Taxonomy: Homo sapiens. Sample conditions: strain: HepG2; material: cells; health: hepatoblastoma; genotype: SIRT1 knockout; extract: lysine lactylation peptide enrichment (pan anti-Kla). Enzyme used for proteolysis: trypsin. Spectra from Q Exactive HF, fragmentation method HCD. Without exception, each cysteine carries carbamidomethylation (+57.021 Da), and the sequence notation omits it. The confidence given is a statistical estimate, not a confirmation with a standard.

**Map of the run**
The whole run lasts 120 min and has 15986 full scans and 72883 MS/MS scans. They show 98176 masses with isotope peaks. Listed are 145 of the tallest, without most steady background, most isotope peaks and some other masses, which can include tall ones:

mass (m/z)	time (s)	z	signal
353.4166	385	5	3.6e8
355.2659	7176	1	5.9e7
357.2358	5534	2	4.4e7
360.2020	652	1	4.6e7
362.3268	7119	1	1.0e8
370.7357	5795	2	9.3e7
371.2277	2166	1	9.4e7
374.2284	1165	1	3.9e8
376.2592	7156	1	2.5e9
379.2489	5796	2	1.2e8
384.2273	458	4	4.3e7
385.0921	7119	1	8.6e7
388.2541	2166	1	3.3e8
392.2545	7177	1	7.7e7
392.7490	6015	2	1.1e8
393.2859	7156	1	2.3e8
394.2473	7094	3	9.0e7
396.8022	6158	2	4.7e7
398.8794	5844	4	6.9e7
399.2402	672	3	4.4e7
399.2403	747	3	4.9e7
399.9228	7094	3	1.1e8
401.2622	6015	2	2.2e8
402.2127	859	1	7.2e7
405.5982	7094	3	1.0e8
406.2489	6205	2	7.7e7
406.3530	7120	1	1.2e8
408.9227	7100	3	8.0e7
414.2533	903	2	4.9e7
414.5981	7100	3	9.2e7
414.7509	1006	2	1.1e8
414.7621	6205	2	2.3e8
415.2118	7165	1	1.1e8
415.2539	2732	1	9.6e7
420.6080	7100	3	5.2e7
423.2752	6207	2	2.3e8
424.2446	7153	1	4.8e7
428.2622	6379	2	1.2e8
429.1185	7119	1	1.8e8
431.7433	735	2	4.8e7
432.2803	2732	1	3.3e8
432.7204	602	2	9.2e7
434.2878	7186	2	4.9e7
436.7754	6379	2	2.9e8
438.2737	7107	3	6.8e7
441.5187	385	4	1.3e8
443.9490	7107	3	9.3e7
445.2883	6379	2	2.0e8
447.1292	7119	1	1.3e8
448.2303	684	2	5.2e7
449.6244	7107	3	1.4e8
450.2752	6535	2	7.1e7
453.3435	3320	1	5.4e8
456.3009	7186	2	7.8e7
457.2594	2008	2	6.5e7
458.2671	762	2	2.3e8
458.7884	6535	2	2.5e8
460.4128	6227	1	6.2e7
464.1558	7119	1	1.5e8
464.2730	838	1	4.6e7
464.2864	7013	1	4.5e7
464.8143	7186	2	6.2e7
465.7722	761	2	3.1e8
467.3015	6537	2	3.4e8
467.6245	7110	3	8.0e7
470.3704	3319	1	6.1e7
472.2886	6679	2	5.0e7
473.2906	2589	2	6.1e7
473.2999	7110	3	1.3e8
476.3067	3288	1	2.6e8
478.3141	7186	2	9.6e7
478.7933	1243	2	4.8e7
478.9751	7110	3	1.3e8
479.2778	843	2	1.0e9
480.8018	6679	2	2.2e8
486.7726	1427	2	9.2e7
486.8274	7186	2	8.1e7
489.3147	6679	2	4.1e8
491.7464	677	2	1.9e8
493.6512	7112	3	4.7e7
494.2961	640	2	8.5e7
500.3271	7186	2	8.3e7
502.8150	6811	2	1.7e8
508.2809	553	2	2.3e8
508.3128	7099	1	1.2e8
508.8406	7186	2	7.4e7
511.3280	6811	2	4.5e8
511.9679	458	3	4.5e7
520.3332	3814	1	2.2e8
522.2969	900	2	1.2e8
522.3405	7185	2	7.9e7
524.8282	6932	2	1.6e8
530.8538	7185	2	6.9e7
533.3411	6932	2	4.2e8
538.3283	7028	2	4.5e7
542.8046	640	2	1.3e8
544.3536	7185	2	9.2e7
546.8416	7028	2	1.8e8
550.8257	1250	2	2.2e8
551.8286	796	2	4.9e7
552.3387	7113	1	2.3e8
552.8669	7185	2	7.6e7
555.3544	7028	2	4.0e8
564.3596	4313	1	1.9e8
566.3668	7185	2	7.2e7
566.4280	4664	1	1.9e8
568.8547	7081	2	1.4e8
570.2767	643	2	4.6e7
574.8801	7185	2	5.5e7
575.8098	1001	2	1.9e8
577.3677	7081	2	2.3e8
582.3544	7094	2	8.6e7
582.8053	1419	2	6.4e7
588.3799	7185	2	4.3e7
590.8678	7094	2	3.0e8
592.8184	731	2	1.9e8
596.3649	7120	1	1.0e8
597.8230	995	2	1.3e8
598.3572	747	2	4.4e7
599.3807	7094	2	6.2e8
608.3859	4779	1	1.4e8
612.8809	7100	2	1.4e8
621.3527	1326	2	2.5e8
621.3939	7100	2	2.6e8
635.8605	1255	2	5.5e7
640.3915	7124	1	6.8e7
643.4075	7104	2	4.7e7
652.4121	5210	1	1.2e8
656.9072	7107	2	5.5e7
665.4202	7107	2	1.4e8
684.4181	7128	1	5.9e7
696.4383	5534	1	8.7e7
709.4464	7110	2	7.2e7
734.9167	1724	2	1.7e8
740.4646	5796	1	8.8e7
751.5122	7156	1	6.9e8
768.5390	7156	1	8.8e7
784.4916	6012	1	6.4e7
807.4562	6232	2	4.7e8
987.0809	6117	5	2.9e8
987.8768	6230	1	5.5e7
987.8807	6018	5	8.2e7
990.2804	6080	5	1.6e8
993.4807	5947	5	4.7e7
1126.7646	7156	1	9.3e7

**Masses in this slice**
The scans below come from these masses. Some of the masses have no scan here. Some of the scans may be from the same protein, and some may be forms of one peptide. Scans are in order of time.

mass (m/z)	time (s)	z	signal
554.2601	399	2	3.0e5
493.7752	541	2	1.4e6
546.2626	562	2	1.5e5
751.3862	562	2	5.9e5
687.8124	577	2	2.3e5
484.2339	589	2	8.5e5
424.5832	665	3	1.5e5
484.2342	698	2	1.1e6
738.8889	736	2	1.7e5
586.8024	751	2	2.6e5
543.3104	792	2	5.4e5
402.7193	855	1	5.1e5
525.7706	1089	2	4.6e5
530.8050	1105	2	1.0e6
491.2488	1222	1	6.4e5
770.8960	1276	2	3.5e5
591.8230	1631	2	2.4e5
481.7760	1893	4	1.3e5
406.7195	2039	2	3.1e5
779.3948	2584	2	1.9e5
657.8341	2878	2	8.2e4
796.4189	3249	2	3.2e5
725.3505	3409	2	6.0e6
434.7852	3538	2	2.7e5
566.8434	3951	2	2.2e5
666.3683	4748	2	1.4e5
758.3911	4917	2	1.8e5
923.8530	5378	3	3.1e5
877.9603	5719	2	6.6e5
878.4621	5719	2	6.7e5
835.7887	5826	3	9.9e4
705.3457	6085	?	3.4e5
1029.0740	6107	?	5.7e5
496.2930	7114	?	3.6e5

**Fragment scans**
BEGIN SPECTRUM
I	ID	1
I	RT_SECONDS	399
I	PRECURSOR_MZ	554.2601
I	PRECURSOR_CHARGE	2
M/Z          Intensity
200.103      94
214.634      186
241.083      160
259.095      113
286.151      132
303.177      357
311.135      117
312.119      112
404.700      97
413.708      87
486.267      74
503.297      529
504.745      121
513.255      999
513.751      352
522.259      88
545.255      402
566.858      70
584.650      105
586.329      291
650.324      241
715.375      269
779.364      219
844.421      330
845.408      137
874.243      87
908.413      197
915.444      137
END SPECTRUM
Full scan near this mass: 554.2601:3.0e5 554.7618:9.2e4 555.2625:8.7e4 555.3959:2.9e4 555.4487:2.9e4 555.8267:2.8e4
Interpreted peaks:
  303.177 y2 +QR
  503.297 y3 +K(lac)
  650.324 y4 +M(ox)
  779.364 y5 +E
  908.413 y6 +E
  200.103 b2 +QA
  286.151 y2-NH3
  486.267 y3-NH3
  586.329 y4-CH4SO
  715.375 y5-CH4SO
  311.135 b3-H2O
  312.119 b3-NH3
  522.259 p-CH4SO++
  545.255 p-H2O++
Likeliest peptide: QAEEM(ox)K(lac)QR
Probability: 0.75
Protein: EF-hand domain-containing protein D2 (EFHD2, Q96C19), if the peptide is right

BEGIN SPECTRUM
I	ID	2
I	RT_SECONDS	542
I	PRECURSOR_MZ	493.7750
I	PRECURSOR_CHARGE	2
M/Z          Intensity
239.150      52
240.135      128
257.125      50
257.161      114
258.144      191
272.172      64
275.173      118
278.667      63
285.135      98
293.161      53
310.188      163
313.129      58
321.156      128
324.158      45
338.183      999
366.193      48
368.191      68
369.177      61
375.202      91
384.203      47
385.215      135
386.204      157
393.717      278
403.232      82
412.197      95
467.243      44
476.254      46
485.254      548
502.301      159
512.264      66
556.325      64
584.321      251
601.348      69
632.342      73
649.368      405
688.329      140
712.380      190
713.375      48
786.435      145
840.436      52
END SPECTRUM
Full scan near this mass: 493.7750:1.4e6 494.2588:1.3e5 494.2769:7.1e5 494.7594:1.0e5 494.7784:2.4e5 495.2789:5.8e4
Interpreted peaks:
  275.173 y2 +QK
  403.232 y3 +Q
  502.301 y4 +V
  649.368 y5 +F
  786.435 y6 +H
  393.717 y6++
  338.183 b2 +K(lac)H
  485.254 b3 +F
  584.321 b4 +V
  712.380 b5 +Q
  840.436 b6 +Q
  257.161 y2-H2O
  258.144 y2-NH3
  386.204 y3-NH3
  632.342 y5-NH3
  321.156 b2-NH3
  467.243 b3-H2O
  310.188 a2
  556.325 a4
  257.125 int. QQ
  285.135 int. HF
  375.202 int. FVQ
  384.203 int. HFV
  512.264 int. HFVQ
Likeliest peptide: K(lac)HFVQQK
Probability: 0.90
Protein: Phosphatidylinositol 5-phosphate 4-kinase type-2 gamma (PIP4K2C, Q8TBX8)

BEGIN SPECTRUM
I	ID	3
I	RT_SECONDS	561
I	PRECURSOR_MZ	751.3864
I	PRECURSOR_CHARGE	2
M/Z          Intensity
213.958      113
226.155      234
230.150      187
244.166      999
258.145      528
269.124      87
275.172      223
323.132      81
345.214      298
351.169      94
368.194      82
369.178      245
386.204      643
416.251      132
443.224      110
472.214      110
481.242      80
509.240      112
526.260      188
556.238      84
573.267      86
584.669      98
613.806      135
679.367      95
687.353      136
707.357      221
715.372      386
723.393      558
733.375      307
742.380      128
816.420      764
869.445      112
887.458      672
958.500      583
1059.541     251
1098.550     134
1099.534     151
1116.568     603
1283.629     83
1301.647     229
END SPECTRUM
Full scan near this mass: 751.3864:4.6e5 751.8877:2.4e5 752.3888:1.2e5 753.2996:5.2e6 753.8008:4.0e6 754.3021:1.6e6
Interpreted peaks:
  244.166 y2 +PK
  345.214 y3 +T
  416.251 y4 +A
  715.372 y7 +GNQ
  816.420 y8 +T
  887.458 y9 +A
  958.500 y10 +A
  1059.541 y11 +T
  1116.568 y12 +G
  1301.647 y14 +GQ
  258.145 b2 +K(lac)G
  386.204 b3 +Q
  443.224 b4 +G
  226.155 y2-H2O
  869.445 y9-H2O
  1098.550 y12-H2O
  1099.534 y12-NH3
  613.806 y13-H2O++
  1283.629 y14-H2O
  368.194 b3-H2O
  369.178 b3-NH3
  526.260 b5-H2O
  230.150 a2
  742.380 p-H2O++
Likeliest peptide: K(lac)GQGTAATGNQATPK
Probability: 0.90
Protein: FK506-binding protein 15 (FKBP15, Q5T1M5)

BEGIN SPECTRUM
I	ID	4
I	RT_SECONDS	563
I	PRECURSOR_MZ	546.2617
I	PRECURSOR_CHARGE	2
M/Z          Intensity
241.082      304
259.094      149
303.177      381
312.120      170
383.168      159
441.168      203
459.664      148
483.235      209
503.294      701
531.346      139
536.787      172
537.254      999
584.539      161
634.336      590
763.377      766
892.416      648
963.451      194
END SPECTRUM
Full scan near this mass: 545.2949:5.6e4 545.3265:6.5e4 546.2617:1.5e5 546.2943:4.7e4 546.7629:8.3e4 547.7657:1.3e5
Interpreted peaks:
  303.177 y2 +QR
  503.294 y3 +K(lac)
  634.336 y4 +M
  763.377 y5 +E
  892.416 y6 +E
  963.451 y7 +A
  312.120 b3-NH3
  441.168 b4-NH3
  537.254 p-H2O++
  241.082 int. EE-H2O
  259.094 int. EE
Likeliest peptide: QAEEMK(lac)QR
Probability: 0.75
Protein: EF-hand domain-containing protein D2 (EFHD2, Q96C19), if the peptide is right

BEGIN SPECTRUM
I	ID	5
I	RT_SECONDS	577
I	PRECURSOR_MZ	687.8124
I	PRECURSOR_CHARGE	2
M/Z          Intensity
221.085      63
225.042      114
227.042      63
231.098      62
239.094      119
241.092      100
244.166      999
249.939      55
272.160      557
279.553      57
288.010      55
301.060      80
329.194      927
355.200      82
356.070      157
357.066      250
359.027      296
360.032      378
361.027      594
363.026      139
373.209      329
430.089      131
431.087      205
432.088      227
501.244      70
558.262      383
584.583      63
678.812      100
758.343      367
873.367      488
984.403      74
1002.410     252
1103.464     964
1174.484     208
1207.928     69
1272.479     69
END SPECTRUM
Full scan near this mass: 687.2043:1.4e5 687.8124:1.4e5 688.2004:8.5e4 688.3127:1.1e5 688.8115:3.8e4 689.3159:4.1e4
Interpreted peaks:
  329.194 y3 +GPR
  501.244 y5 +GD
  558.262 y6 +G
  758.343 y8 +AE
  873.367 y9 +D
  1002.410 y10 +E
  1174.484 y12 +AT
  272.160 b2 +K(lac)A
  373.209 b3 +T
  1103.464 b11
  984.403 y10-H2O
  355.200 b3-H2O
  244.166 a2
  678.812 p-H2O++
  231.098 int. TE
Likeliest peptide: K(lac)ATEDAEGGDGPR
Probability: 0.75
Protein: Arginine/serine-rich protein PNISR (PNISR, Q8TF01), if the peptide is right

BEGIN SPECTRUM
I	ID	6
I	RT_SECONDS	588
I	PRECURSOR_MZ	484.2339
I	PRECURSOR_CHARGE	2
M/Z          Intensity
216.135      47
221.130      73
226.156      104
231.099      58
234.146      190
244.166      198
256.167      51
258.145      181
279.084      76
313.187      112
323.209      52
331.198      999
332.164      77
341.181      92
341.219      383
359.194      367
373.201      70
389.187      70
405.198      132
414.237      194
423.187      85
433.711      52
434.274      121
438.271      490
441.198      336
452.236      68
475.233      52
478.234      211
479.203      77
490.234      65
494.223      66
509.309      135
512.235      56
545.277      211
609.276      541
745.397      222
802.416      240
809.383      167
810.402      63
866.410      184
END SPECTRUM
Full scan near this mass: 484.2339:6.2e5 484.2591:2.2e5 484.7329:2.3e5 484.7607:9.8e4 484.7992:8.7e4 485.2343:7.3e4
Interpreted peaks:
  234.146 y2 +SK
  331.198 y3 +P
  478.234 y4 +M(ox)
  609.276 y5 +M
  405.198 y6++ +K(lac)
  866.410 y7 +G
  433.711 y7++
  359.194 b3 +TGK(lac)
  490.234 b4 +M
  216.135 y2-H2O
  313.187 y3-H2O
  414.237 y4-CH4SO
  545.277 y5-CH4SO
  745.397 y6-CH4SO
  373.201 y6-CH4SO++
  802.416 y7-CH4SO
  341.181 b3-H2O
  452.236 p-CH4SO++
  475.233 p-H2O++
  258.145 int. GK(lac)
  279.084 int. MM(ox)
  332.164 int. K(lac)M
  389.187 int. GK(lac)M
  479.203 int. K(lac)MM(ox)
Likeliest peptide: TGK(lac)MM(ox)PSK
Probability: 0.90
Protein: Methyl-CpG-binding domain protein 2 (MBD2, Q9UBB5)

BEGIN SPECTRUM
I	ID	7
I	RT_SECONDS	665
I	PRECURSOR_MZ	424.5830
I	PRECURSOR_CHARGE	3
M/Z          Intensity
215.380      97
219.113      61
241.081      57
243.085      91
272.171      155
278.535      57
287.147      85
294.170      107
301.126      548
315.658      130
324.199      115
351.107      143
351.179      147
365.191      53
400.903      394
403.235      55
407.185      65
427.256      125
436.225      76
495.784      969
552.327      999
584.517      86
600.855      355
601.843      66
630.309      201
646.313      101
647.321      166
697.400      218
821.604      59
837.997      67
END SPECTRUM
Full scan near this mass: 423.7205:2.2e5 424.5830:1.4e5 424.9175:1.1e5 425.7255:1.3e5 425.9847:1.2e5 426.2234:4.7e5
Interpreted peaks:
  272.171 y2 +PR
  697.400 y5 +PQK(lac)
  427.256 y6++ +R
  495.784 y7++ +H
  552.327 y8++ +L
  600.855 y9++ +P
  400.903 y9+++
  294.170 int. HR
Likeliest peptide: APLHRPQK(lac)PR
Probability: 0.70
Protein: PHD and RING finger domain-containing protein 1 (PHRF1, Q9P1Y6), if the peptide is right

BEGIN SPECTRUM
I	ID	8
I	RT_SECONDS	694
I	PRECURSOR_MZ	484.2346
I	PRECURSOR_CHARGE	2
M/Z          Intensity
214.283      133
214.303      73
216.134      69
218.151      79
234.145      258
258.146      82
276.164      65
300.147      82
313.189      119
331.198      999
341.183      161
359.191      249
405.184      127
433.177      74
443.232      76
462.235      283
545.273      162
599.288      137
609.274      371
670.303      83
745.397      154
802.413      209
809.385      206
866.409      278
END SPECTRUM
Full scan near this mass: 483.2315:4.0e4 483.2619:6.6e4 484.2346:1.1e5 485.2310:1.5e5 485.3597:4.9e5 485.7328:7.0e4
Same precursor as scan 6, but 2 min later. A modification may sit on another residue here, which would move the fragments between the two sites. Recurring here: that scan's b3, y2, y3, y5 and y7.
Interpreted peaks:
  234.145 y2 +SK
  331.198 y3 +P
  462.235 y4 +M
  609.274 y5 +M(ox)
  809.385 y6 +K(lac)
  866.409 y7 +G
  359.191 b3 +TGK(lac)
  216.134 y2-H2O
  313.189 y3-H2O
  545.273 y5-CH4SO
  802.413 y7-CH4SO
  341.183 b3-H2O
  258.146 int. GK(lac)
Likeliest peptide: TGK(lac)M(ox)MPSK
Probability: 0.80
Next best: TGK(lac)MM(ox)PSK (0.10)
Positional isomers that this scan does not fully resolve.
Protein: Methyl-CpG-binding domain protein 2 (MBD2, Q9UBB5)

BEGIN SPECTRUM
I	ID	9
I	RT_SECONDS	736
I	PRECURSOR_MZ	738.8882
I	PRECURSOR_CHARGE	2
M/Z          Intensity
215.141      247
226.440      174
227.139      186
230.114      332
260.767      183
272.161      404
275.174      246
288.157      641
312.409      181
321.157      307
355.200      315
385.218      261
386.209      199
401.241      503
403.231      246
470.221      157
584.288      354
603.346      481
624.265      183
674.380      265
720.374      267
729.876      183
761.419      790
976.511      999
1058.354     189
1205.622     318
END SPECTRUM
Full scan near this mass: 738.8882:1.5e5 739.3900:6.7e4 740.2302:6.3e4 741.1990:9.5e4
Interpreted peaks:
  275.174 y2 +QK
  403.231 y3 +Q
  603.346 y4 +K(lac)
  674.380 y5 +A
  761.419 y6 +S
  976.511 y8 +SQ
  1205.622 y10 +TQ
  272.161 b3 +SAL
  385.218 y3-H2O
  386.209 y3-NH3
  355.200 b4-H2O
  729.876 p-H2O++
  215.141 int. LT
  230.114 int. TQ
Likeliest peptide: SALTQSQSAK(lac)QQK
Probability: 0.90
Protein: BRCA2-interacting transcriptional repressor EMSY (EMSY, Q7Z589)

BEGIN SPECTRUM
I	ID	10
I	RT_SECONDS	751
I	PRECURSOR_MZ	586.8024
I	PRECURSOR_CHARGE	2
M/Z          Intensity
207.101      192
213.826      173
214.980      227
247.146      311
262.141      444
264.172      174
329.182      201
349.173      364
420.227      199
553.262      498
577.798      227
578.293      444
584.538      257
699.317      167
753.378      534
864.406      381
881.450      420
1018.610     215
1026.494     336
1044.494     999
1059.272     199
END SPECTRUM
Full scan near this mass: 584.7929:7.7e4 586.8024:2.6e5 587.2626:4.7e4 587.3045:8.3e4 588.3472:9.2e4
Interpreted peaks:
  262.141 y2 +DK
  349.173 y3 +S
  553.262 y5 +GF
  753.378 y6 +K(lac)
  881.450 y7 +Q
  1044.494 y8 +Y
  420.227 b3 +KYQ
  1026.494 b8
  864.406 y7-NH3
  264.172 a2
  577.798 p-H2O++
  578.293 p-NH3++
  329.182 int. QK(lac)
Likeliest peptide: KYQK(lac)GFSDK
Probability: 0.75
Protein: Probable rRNA-processing protein EBP2 (EBNA1BP2, Q99848), if the peptide is right

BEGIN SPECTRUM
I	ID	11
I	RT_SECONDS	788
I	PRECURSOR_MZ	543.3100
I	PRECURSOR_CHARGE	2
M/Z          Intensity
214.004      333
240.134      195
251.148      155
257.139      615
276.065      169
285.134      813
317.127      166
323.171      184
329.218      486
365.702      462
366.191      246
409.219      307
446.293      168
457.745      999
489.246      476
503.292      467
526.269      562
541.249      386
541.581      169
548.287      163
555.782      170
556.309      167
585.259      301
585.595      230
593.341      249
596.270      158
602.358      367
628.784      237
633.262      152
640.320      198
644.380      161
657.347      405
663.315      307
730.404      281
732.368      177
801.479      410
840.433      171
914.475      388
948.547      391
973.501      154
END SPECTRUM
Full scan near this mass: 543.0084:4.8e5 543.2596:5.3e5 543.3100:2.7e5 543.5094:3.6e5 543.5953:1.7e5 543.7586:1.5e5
Interpreted peaks:
  446.293 y3 +K(lac)VK
  801.479 y6 +VQQ
  948.547 y7 +F
  285.134 b2 +HF
  640.320 b5 +VQQ
  840.433 b6 +K(lac)
  366.191 b3-H2O
  257.139 a2
  556.309 int. VQQK(lac)
Likeliest peptide: HFVQQK(lac)VK
Probability: 0.90
Protein: Phosphatidylinositol 5-phosphate 4-kinase type-2 gamma (PIP4K2C, Q8TBX8)

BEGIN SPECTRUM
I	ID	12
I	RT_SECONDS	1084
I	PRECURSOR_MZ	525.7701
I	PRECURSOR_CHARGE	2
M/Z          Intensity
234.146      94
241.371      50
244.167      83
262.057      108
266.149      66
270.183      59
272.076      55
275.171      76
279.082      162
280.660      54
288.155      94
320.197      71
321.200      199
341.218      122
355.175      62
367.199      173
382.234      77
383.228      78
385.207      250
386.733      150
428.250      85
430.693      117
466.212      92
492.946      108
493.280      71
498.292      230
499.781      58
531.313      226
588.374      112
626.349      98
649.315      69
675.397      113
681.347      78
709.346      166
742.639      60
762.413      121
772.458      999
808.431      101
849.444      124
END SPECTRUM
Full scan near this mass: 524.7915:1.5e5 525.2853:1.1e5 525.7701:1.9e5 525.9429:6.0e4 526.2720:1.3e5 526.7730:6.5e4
Interpreted peaks:
  275.171 y2 +QK
  588.374 y4 +K(lac)L
  675.397 y5 +S
  772.458 y6 +P
  386.733 y6++
  279.082 b2 +MM(ox)
  367.199 int. PSK(lac)-H2O
  385.207 int. PSK(lac)
  498.292 int. PSK(lac)L
  626.349 int. PSK(lac)LQ
Likeliest peptide: MM(ox)PSK(lac)LQK
Probability: 0.65
Next best: M(ox)MPSK(lac)LQK (0.25)
Positional isomers that this scan does not fully resolve.
Protein: Methyl-CpG-binding domain protein 2 (MBD2, Q9UBB5)

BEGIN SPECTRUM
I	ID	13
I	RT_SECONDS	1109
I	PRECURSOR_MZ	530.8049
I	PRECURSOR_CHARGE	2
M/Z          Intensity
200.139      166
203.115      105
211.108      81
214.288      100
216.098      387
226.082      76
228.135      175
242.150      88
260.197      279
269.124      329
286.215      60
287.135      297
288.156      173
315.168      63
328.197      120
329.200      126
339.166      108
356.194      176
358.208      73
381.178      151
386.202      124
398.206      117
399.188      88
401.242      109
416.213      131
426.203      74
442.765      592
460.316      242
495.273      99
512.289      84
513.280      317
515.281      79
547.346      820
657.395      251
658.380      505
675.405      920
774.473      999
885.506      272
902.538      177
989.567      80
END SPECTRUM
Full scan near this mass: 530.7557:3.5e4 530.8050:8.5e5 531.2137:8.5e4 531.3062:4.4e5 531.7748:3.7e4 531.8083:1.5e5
Interpreted peaks:
  260.197 y2 +LK
  460.316 y3 +K(lac)
  547.346 y4 +S
  675.405 y5 +Q
  774.473 y6 +V
  902.538 y7 +Q
  989.567 y8 +S
  287.135 b3 +ASQ
  386.202 b4 +V
  657.395 y5-H2O
  658.380 y5-NH3
  329.200 y5-H2O++
  885.506 y7-NH3
  442.765 y7-H2O++
  269.124 b3-H2O
  358.208 a4
  200.139 int. QV-CO
  216.098 int. SQ
  228.135 int. QV
  288.156 int. SK(lac)
  315.168 int. SQV
  356.194 int. QVQ
  398.206 int. QSK(lac)-H2O
  401.242 int. SK(lac)L
  416.213 int. QSK(lac)
  515.281 int. VQSK(lac)
Likeliest peptide: ASQVQSK(lac)LK
Probability: 0.75
Protein: ATP-binding cassette sub-family F member 3 (ABCF3, Q9NUQ8), if the peptide is right

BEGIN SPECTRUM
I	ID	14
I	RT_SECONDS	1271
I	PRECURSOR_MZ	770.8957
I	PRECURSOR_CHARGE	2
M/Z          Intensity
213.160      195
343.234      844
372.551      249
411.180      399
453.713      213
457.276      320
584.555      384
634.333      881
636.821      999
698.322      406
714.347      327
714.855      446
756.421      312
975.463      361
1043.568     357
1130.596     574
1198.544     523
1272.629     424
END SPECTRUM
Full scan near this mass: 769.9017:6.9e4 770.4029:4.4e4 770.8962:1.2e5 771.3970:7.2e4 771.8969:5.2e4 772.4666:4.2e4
Interpreted peaks:
  343.234 y3 +PVK
  457.276 y4 +N
  756.421 y7 +GEI
  1043.568 y9 +K(lac)S
  1130.596 y10 +S
  634.333 y11++ +H
  714.347 y12++ +C
  411.180 b3 +ICH
  698.322 b5 +SK(lac)
  1198.544 b10
  714.855 y12++ isotope
Likeliest peptide: ICHSK(lac)SGEINPVK
Probability: 0.75
Protein: PHD and RING finger domain-containing protein 1 (PHRF1, Q9P1Y6) (or a close relative), if the peptide is right

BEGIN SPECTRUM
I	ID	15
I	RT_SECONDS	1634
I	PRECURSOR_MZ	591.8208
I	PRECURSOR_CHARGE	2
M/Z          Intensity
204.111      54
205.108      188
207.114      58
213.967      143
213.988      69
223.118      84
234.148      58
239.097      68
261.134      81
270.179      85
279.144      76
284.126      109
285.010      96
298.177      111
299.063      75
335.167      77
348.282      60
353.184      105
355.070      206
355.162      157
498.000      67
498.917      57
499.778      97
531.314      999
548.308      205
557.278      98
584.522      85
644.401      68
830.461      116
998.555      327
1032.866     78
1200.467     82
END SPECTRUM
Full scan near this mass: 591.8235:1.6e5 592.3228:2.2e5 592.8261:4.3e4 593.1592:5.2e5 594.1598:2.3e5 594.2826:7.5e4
Interpreted peaks:
  234.148 y2 +SK
  531.314 y4 +PK(lac)
  644.401 y5 +I
  830.461 y7 +DA
  998.555 y9 +PA
  499.778 y9++
  548.308 y10++ +P
  353.184 b4
  335.167 b4-H2O
  284.126 int. PAD
  298.177 int. PK(lac)
  355.162 int. PADA
Likeliest peptide: SPPADAIPK(lac)SK
Probability: 0.70
Protein: Regulator of chromosome condensation (RCC1, P18754), if the peptide is right

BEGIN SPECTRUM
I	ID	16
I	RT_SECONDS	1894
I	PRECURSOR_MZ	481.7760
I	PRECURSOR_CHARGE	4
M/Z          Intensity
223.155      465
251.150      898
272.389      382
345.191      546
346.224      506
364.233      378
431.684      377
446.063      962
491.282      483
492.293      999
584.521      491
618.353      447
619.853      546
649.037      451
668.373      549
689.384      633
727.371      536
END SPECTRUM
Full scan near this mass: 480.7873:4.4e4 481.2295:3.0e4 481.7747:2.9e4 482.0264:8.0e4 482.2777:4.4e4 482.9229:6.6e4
Interpreted peaks:
  491.282 y4
  689.384 y6 +PT
  345.191 y6++
  619.853 y11++
  668.373 y12++ +P
  251.150 b2 +HL
  364.233 b3 +L
  492.293 b4 +Q
  618.353 b11++
  346.224 b3-H2O
  223.155 a2
Likeliest peptide: HLLQPPPRPAQPTSGK(lac)K
Probability: 0.35
Protein: Integrator complex subunit 9 (INTS9, Q9NV88), if the peptide is right

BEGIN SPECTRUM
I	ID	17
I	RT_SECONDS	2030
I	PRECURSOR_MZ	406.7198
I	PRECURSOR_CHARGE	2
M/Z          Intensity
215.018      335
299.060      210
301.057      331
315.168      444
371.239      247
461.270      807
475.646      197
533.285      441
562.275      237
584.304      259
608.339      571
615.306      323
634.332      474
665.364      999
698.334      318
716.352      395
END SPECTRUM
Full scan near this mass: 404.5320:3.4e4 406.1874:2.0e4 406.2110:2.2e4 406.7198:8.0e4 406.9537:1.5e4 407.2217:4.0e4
Interpreted peaks:
  461.270 y4
  608.339 y5 +F
  665.364 y6 +G
  315.168 int. GGK(lac)
Likeliest peptide: FGFGGK(lac)K
Probability: 0.75
Next best: FGFGGKK(lac) (0.10)
Positional isomers that this scan does not fully resolve.
Protein: Probable rRNA-processing protein EBP2 (EBNA1BP2, Q99848)

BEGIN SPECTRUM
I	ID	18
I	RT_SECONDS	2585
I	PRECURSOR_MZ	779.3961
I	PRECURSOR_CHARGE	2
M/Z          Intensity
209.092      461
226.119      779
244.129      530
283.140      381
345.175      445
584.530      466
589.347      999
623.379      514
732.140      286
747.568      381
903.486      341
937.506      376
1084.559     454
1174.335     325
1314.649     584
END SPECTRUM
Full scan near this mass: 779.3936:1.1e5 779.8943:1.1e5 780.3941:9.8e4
Interpreted peaks:
  623.379 y4
  937.506 y7 +AQD
  1084.559 y8 +F
  1314.649 y10 +TE
  244.129 b2 +DK
  345.175 b3 +T
  226.119 b2-H2O
Likeliest peptide: DKTEFAQDK(lac)YIK
Probability: 0.30
Next best: DKTEFAQDKYIK(lac) (0.05)
Positional isomers that this scan does not fully resolve.
Protein: tRNA (adenine(58)-N(1))-methyltransferase non-catalytic subunit TRM6 (TRMT6, Q9UJA5), if the peptide is right

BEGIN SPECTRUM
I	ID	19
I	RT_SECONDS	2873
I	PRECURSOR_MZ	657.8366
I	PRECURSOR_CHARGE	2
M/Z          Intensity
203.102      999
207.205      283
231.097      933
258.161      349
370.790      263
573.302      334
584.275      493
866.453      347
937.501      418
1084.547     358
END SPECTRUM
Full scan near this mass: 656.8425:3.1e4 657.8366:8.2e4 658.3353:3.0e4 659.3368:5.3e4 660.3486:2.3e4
Interpreted peaks:
  866.453 y6
  937.501 y7 +A
  1084.547 y8 +F
  231.097 b2 +TE
  203.102 a2
Likeliest peptide: TEFAQDK(lac)YIK
Probability: 0.35
Protein: tRNA (adenine(58)-N(1))-methyltransferase non-catalytic subunit TRM6 (TRMT6, Q9UJA5), if the peptide is right

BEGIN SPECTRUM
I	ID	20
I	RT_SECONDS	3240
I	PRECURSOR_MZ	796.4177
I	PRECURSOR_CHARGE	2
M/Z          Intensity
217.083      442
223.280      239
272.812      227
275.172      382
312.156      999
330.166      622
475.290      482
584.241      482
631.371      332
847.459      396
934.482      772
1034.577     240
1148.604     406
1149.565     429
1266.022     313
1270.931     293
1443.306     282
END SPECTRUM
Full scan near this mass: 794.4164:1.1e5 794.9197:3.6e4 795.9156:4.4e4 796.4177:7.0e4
Interpreted peaks:
  275.172 y3 +GAK
  475.290 y4 +K(lac)
  631.371 y6 +GV
  847.459 y8 +SE
  934.482 y9 +S
  330.166 b3 +LSE
  312.156 b3-H2O
  217.083 int. SE
Likeliest peptide: LSEIDVSSEGVK(lac)GAK picked at isotope +1
Probability: 0.40
Protein: EF-hand domain-containing protein D2 (EFHD2, Q96C19), if the peptide is right

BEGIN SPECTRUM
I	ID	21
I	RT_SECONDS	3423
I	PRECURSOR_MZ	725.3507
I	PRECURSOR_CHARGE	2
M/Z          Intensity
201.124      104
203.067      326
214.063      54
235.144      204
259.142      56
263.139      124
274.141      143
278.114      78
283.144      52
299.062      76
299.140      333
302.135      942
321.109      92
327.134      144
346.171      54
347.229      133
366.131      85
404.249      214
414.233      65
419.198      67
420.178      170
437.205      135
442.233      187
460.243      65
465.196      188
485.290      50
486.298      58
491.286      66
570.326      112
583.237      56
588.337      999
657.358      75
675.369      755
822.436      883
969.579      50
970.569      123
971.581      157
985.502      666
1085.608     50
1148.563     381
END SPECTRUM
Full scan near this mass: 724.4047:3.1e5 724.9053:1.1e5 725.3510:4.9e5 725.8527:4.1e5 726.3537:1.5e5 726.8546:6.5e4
Interpreted peaks:
  347.229 y2 +K(lac)K
  404.249 y3 +G
  491.286 y4 +S
  588.337 y5 +P
  675.369 y6 +S
  822.436 y7 +F
  985.502 y8 +Y
  1148.563 y9 +Y
  203.067 b2 +SD
  302.135 b3 +V
  465.196 b4 +Y
  570.326 y5-H2O
  657.358 y6-H2O
  274.141 a3
  437.205 a4
  235.144 int. VY-CO
  263.139 int. VY
  299.140 int. YY-CO
  327.134 int. YY
  442.233 int. PSGK(lac)
Likeliest peptide: SDVYYFSPSGK(lac)K
Probability: 0.90
Protein: Methyl-CpG-binding domain protein 2 (MBD2, Q9UBB5)

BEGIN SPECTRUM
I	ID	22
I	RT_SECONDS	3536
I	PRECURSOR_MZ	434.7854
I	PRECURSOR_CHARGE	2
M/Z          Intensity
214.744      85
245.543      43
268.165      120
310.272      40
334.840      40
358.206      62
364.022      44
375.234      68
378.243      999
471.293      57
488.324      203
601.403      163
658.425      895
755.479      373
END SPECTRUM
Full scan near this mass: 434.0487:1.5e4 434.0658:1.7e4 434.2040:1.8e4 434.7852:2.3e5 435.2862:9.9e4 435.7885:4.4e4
Interpreted peaks:
  375.234 y2 +K(lac)R
  488.324 y3 +L
  601.403 y4 +L
  658.425 y5 +G
  755.479 y6 +P
  378.243 y6++
  268.165 b3 +LPG
  358.206 y2-NH3
  471.293 y3-NH3
Likeliest peptide: LPGLLK(lac)R
Probability: 0.75
Protein: ATP-binding cassette sub-family F member 3 (ABCF3, Q9NUQ8), if the peptide is right

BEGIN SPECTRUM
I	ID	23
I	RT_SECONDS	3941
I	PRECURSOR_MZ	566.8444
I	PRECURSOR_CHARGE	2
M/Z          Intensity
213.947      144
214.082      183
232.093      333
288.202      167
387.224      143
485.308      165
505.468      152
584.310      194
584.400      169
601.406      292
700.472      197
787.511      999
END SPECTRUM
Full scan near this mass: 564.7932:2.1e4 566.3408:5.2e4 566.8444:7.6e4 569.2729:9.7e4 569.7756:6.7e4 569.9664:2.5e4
Interpreted peaks:
  288.202 y2 +IR
  601.406 y4 +K(lac)I
  700.472 y5 +V
  787.511 y6 +S
  232.093 b3 +SGS
  485.308 y8-H2O++
  214.082 b3-H2O
  387.224 int. SVK(lac)
Likeliest peptide: SGSISVK(lac)IIR picked at isotope +1
Probability: 0.90
Protein: Arginine/serine-rich protein PNISR (PNISR, Q8TF01)

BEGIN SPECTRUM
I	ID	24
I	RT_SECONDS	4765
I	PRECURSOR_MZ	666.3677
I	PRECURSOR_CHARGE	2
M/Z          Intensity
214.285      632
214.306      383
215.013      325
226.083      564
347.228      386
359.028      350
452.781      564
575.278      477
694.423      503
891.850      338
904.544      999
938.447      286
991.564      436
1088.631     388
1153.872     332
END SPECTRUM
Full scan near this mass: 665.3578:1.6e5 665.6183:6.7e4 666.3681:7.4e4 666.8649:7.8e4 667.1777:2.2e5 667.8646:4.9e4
Interpreted peaks:
  347.228 y2 +K(lac)K
  694.423 y5 +FSI
  904.544 y7 +PL
  452.781 y7++
  991.564 y8 +S
  1088.631 y9 +P
  226.083 b2-H2O
Likeliest peptide: ENPSPLFSIK(lac)K
Probability: 0.75
Next best: ENPSPLFSIKK(lac) (0.15)
Positional isomers that this scan does not fully resolve.
Protein: PHD and RING finger domain-containing protein 1 (PHRF1, Q9P1Y6)

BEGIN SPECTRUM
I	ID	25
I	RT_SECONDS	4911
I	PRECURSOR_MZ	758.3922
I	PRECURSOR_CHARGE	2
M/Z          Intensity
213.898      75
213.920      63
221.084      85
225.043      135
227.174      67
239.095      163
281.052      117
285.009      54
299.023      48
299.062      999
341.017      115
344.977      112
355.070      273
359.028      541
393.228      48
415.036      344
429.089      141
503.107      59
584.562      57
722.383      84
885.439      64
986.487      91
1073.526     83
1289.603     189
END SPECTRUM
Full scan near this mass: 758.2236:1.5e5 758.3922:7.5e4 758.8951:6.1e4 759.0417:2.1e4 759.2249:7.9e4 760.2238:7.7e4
Interpreted peaks:
  393.228 y3 +AFR
  722.383 y5 +K(lac)E
  885.439 y6 +Y
  986.487 y7 +T
  1073.526 y8 +S
  1289.603 y10 +DT
  227.174 b2 +LL
Likeliest peptide: LLDTSTYK(lac)EAFR
Probability: 0.75
Protein: Phosphomevalonate kinase (PMVK, Q15126), if the peptide is right

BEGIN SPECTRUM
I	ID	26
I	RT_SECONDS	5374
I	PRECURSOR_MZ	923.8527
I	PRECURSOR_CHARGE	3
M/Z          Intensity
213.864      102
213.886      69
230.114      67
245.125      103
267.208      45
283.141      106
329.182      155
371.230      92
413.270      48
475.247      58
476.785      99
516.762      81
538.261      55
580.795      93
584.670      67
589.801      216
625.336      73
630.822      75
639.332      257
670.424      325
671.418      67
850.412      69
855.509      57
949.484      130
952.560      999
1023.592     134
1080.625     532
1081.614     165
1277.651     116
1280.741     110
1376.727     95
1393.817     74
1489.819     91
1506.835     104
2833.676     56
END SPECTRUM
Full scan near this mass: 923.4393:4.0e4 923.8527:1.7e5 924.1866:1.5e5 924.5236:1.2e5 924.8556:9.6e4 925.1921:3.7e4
Interpreted peaks:
  1080.625 y10
  1280.741 y11 +K(lac)
  1393.817 y12 +L
  1277.651 b11
  639.332 b11++
  1376.727 b12 +V
  1489.819 b13 +L
  630.822 b11-NH3++
  371.230 int. SLGL
Likeliest peptide: RRPVHSSCIPSVLK(lac)PVEPSLGLLR
Probability: 0.40
Protein: PHD and RING finger domain-containing protein 1 (PHRF1, Q9P1Y6), if the peptide is right

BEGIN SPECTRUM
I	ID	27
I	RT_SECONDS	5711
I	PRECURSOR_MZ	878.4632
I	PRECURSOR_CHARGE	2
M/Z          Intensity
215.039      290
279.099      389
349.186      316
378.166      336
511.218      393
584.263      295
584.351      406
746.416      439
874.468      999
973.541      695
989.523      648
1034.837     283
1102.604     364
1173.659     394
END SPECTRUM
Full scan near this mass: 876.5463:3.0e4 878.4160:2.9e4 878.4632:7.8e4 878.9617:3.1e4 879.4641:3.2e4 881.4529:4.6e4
Interpreted peaks:
  349.186 y3 +SSR
  746.416 y7
  874.468 y8 +Q
  973.541 y9 +V
  1173.659 y10 +K(lac)
  511.218 b4
Likeliest peptide: SFFEAK(lac)VQAINVSSR picked at isotope +1
Probability: 0.40
Protein: EF-hand domain-containing protein D2 (EFHD2, Q96C19), if the peptide is right

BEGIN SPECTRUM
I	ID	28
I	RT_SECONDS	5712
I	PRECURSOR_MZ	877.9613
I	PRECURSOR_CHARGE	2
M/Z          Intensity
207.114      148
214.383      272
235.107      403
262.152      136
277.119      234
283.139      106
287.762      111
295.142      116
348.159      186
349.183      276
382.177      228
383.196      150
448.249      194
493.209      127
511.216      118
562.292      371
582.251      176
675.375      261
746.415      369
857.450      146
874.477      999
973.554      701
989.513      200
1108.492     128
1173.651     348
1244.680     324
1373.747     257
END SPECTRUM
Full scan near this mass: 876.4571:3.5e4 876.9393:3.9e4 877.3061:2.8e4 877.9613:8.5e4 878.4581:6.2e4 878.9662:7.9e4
Interpreted peaks:
  262.152 y2 +SR
  349.183 y3 +S
  448.249 y4 +V
  562.292 y5 +N
  675.375 y6 +I
  746.415 y7 +A
  874.477 y8 +Q
  973.554 y9 +V
  1173.651 y10 +K(lac)
  1244.680 y11 +A
  1373.747 y12 +E
  235.107 b2 +SF
  382.177 b3 +F
  511.216 b4 +E
  582.251 b5 +A
  857.450 y8-NH3
  493.209 b4-H2O
  207.114 a2
  277.119 int. FE
  295.142 int. FF
Likeliest peptide: SFFEAK(lac)VQAINVSSR
Probability: 0.75
Protein: EF-hand domain-containing protein D2 (EFHD2, Q96C19), if the peptide is right

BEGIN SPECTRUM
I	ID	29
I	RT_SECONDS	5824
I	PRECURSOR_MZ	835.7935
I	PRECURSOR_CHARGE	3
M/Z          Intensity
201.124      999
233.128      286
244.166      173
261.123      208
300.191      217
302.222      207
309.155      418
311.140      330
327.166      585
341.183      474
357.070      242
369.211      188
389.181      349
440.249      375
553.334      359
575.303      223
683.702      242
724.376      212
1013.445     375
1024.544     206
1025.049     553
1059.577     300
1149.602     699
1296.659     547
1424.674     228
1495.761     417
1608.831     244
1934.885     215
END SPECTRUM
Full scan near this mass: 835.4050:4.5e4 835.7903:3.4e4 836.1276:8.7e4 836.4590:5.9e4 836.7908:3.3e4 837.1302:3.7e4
Interpreted peaks:
  244.166 y2 +PK
  724.376 y6
  1149.602 y9 +PK(lac)Q
  575.303 y9++
  1296.659 y10 +F
  1495.761 y12 +AQ
  1608.831 y13 +L
  1024.544 y17++
  201.124 b2 +SL
  300.191 b3 +V
  369.211 b4-H2O
  440.249 b5-H2O
  309.155 int. PTQ-H2O
  327.166 int. PTQ
  553.334 int. PTQIL
Likeliest peptide: SLVSAPTQILAQFPK(lac)QHQQSPK
Probability: 0.40
Protein: BRCA2-interacting transcriptional repressor EMSY (EMSY, Q7Z589), if the peptide is right

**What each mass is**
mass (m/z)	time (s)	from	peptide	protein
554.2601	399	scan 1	QAEEM(ox)K(lac)QR (uncertain)	EFHD2, if the peptide is right
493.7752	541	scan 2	K(lac)HFVQQK	PIP4K2C
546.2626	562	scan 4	QAEEMK(lac)QR (uncertain)	EFHD2, if the peptide is right
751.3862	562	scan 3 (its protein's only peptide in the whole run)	K(lac)GQGTAATGNQATPK	FKBP15 (rests on one peptide)
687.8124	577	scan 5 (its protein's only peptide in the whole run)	K(lac)ATEDAEGGDGPR (uncertain)	PNISR, if the peptide is right (rests on one peptide)
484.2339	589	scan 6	TGK(lac)MM(ox)PSK	MBD2
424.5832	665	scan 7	APLHRPQK(lac)PR (uncertain)	PHRF1, if the peptide is right
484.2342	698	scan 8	TGK(lac)M(ox)MPSK (site uncertain)	MBD2
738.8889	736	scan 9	SALTQSQSAK(lac)QQK	EMSY
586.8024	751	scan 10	KYQK(lac)GFSDK (uncertain)	EBNA1BP2, if the peptide is right
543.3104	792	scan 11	HFVQQK(lac)VK	PIP4K2C
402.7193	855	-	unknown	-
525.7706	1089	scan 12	MM(ox)PSK(lac)LQK (site uncertain)	MBD2
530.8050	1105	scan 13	ASQVQSK(lac)LK (uncertain)	ABCF3, if the peptide is right
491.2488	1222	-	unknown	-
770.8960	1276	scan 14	ICHSK(lac)SGEINPVK (uncertain)	PHRF1 (or a close relative), if the peptide is right
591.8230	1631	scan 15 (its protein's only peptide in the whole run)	SPPADAIPK(lac)SK (uncertain)	RCC1, if the peptide is right (rests on one peptide)
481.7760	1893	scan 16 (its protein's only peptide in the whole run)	HLLQPPPRPAQPTSGK(lac)K (only a guess)	INTS9, if the peptide is right (rests on one peptide)
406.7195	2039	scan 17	FGFGGK(lac)K (site uncertain)	EBNA1BP2
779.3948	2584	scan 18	DKTEFAQDK(lac)YIK (only a guess)	TRMT6, if the peptide is right
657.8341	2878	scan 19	TEFAQDK(lac)YIK (only a guess)	TRMT6, if the peptide is right
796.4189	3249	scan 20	LSEIDVSSEGVK(lac)GAK picked at isotope +1 (only a guess)	EFHD2, if the peptide is right
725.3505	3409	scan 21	SDVYYFSPSGK(lac)K	MBD2
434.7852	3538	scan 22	LPGLLK(lac)R (uncertain)	ABCF3, if the peptide is right
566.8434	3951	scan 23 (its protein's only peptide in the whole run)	SGSISVK(lac)IIR picked at isotope +1	PNISR (rests on one peptide)
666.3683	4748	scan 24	ENPSPLFSIK(lac)K (site uncertain)	PHRF1
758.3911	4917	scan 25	LLDTSTYK(lac)EAFR (uncertain)	PMVK, if the peptide is right
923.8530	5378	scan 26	RRPVHSSCIPSVLK(lac)PVEPSLGLLR (only a guess)	PHRF1, if the peptide is right
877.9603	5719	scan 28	SFFEAK(lac)VQAINVSSR (uncertain)	EFHD2, if the peptide is right
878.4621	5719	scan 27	SFFEAK(lac)VQAINVSSR picked at isotope +1 (only a guess)	EFHD2, if the peptide is right
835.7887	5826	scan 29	SLVSAPTQILAQFPK(lac)QHQQSPK (only a guess)	EMSY, if the peptide is right
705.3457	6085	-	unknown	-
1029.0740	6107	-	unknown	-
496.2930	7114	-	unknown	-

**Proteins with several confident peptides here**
- Scans 2 and 11: 2 peptides of Phosphatidylinositol 5-phosphate 4-kinase type-2 gamma (PIP4K2C, Q8TBX8). These scans cover residues 31-39 of its 421 residues.
- Scans 6, 8, 12 and 21: 3 peptides of Methyl-CpG-binding domain protein 2 (MBD2, Q9UBB5). These scans cover residues 175-186 and 210-220 of its 411 residues.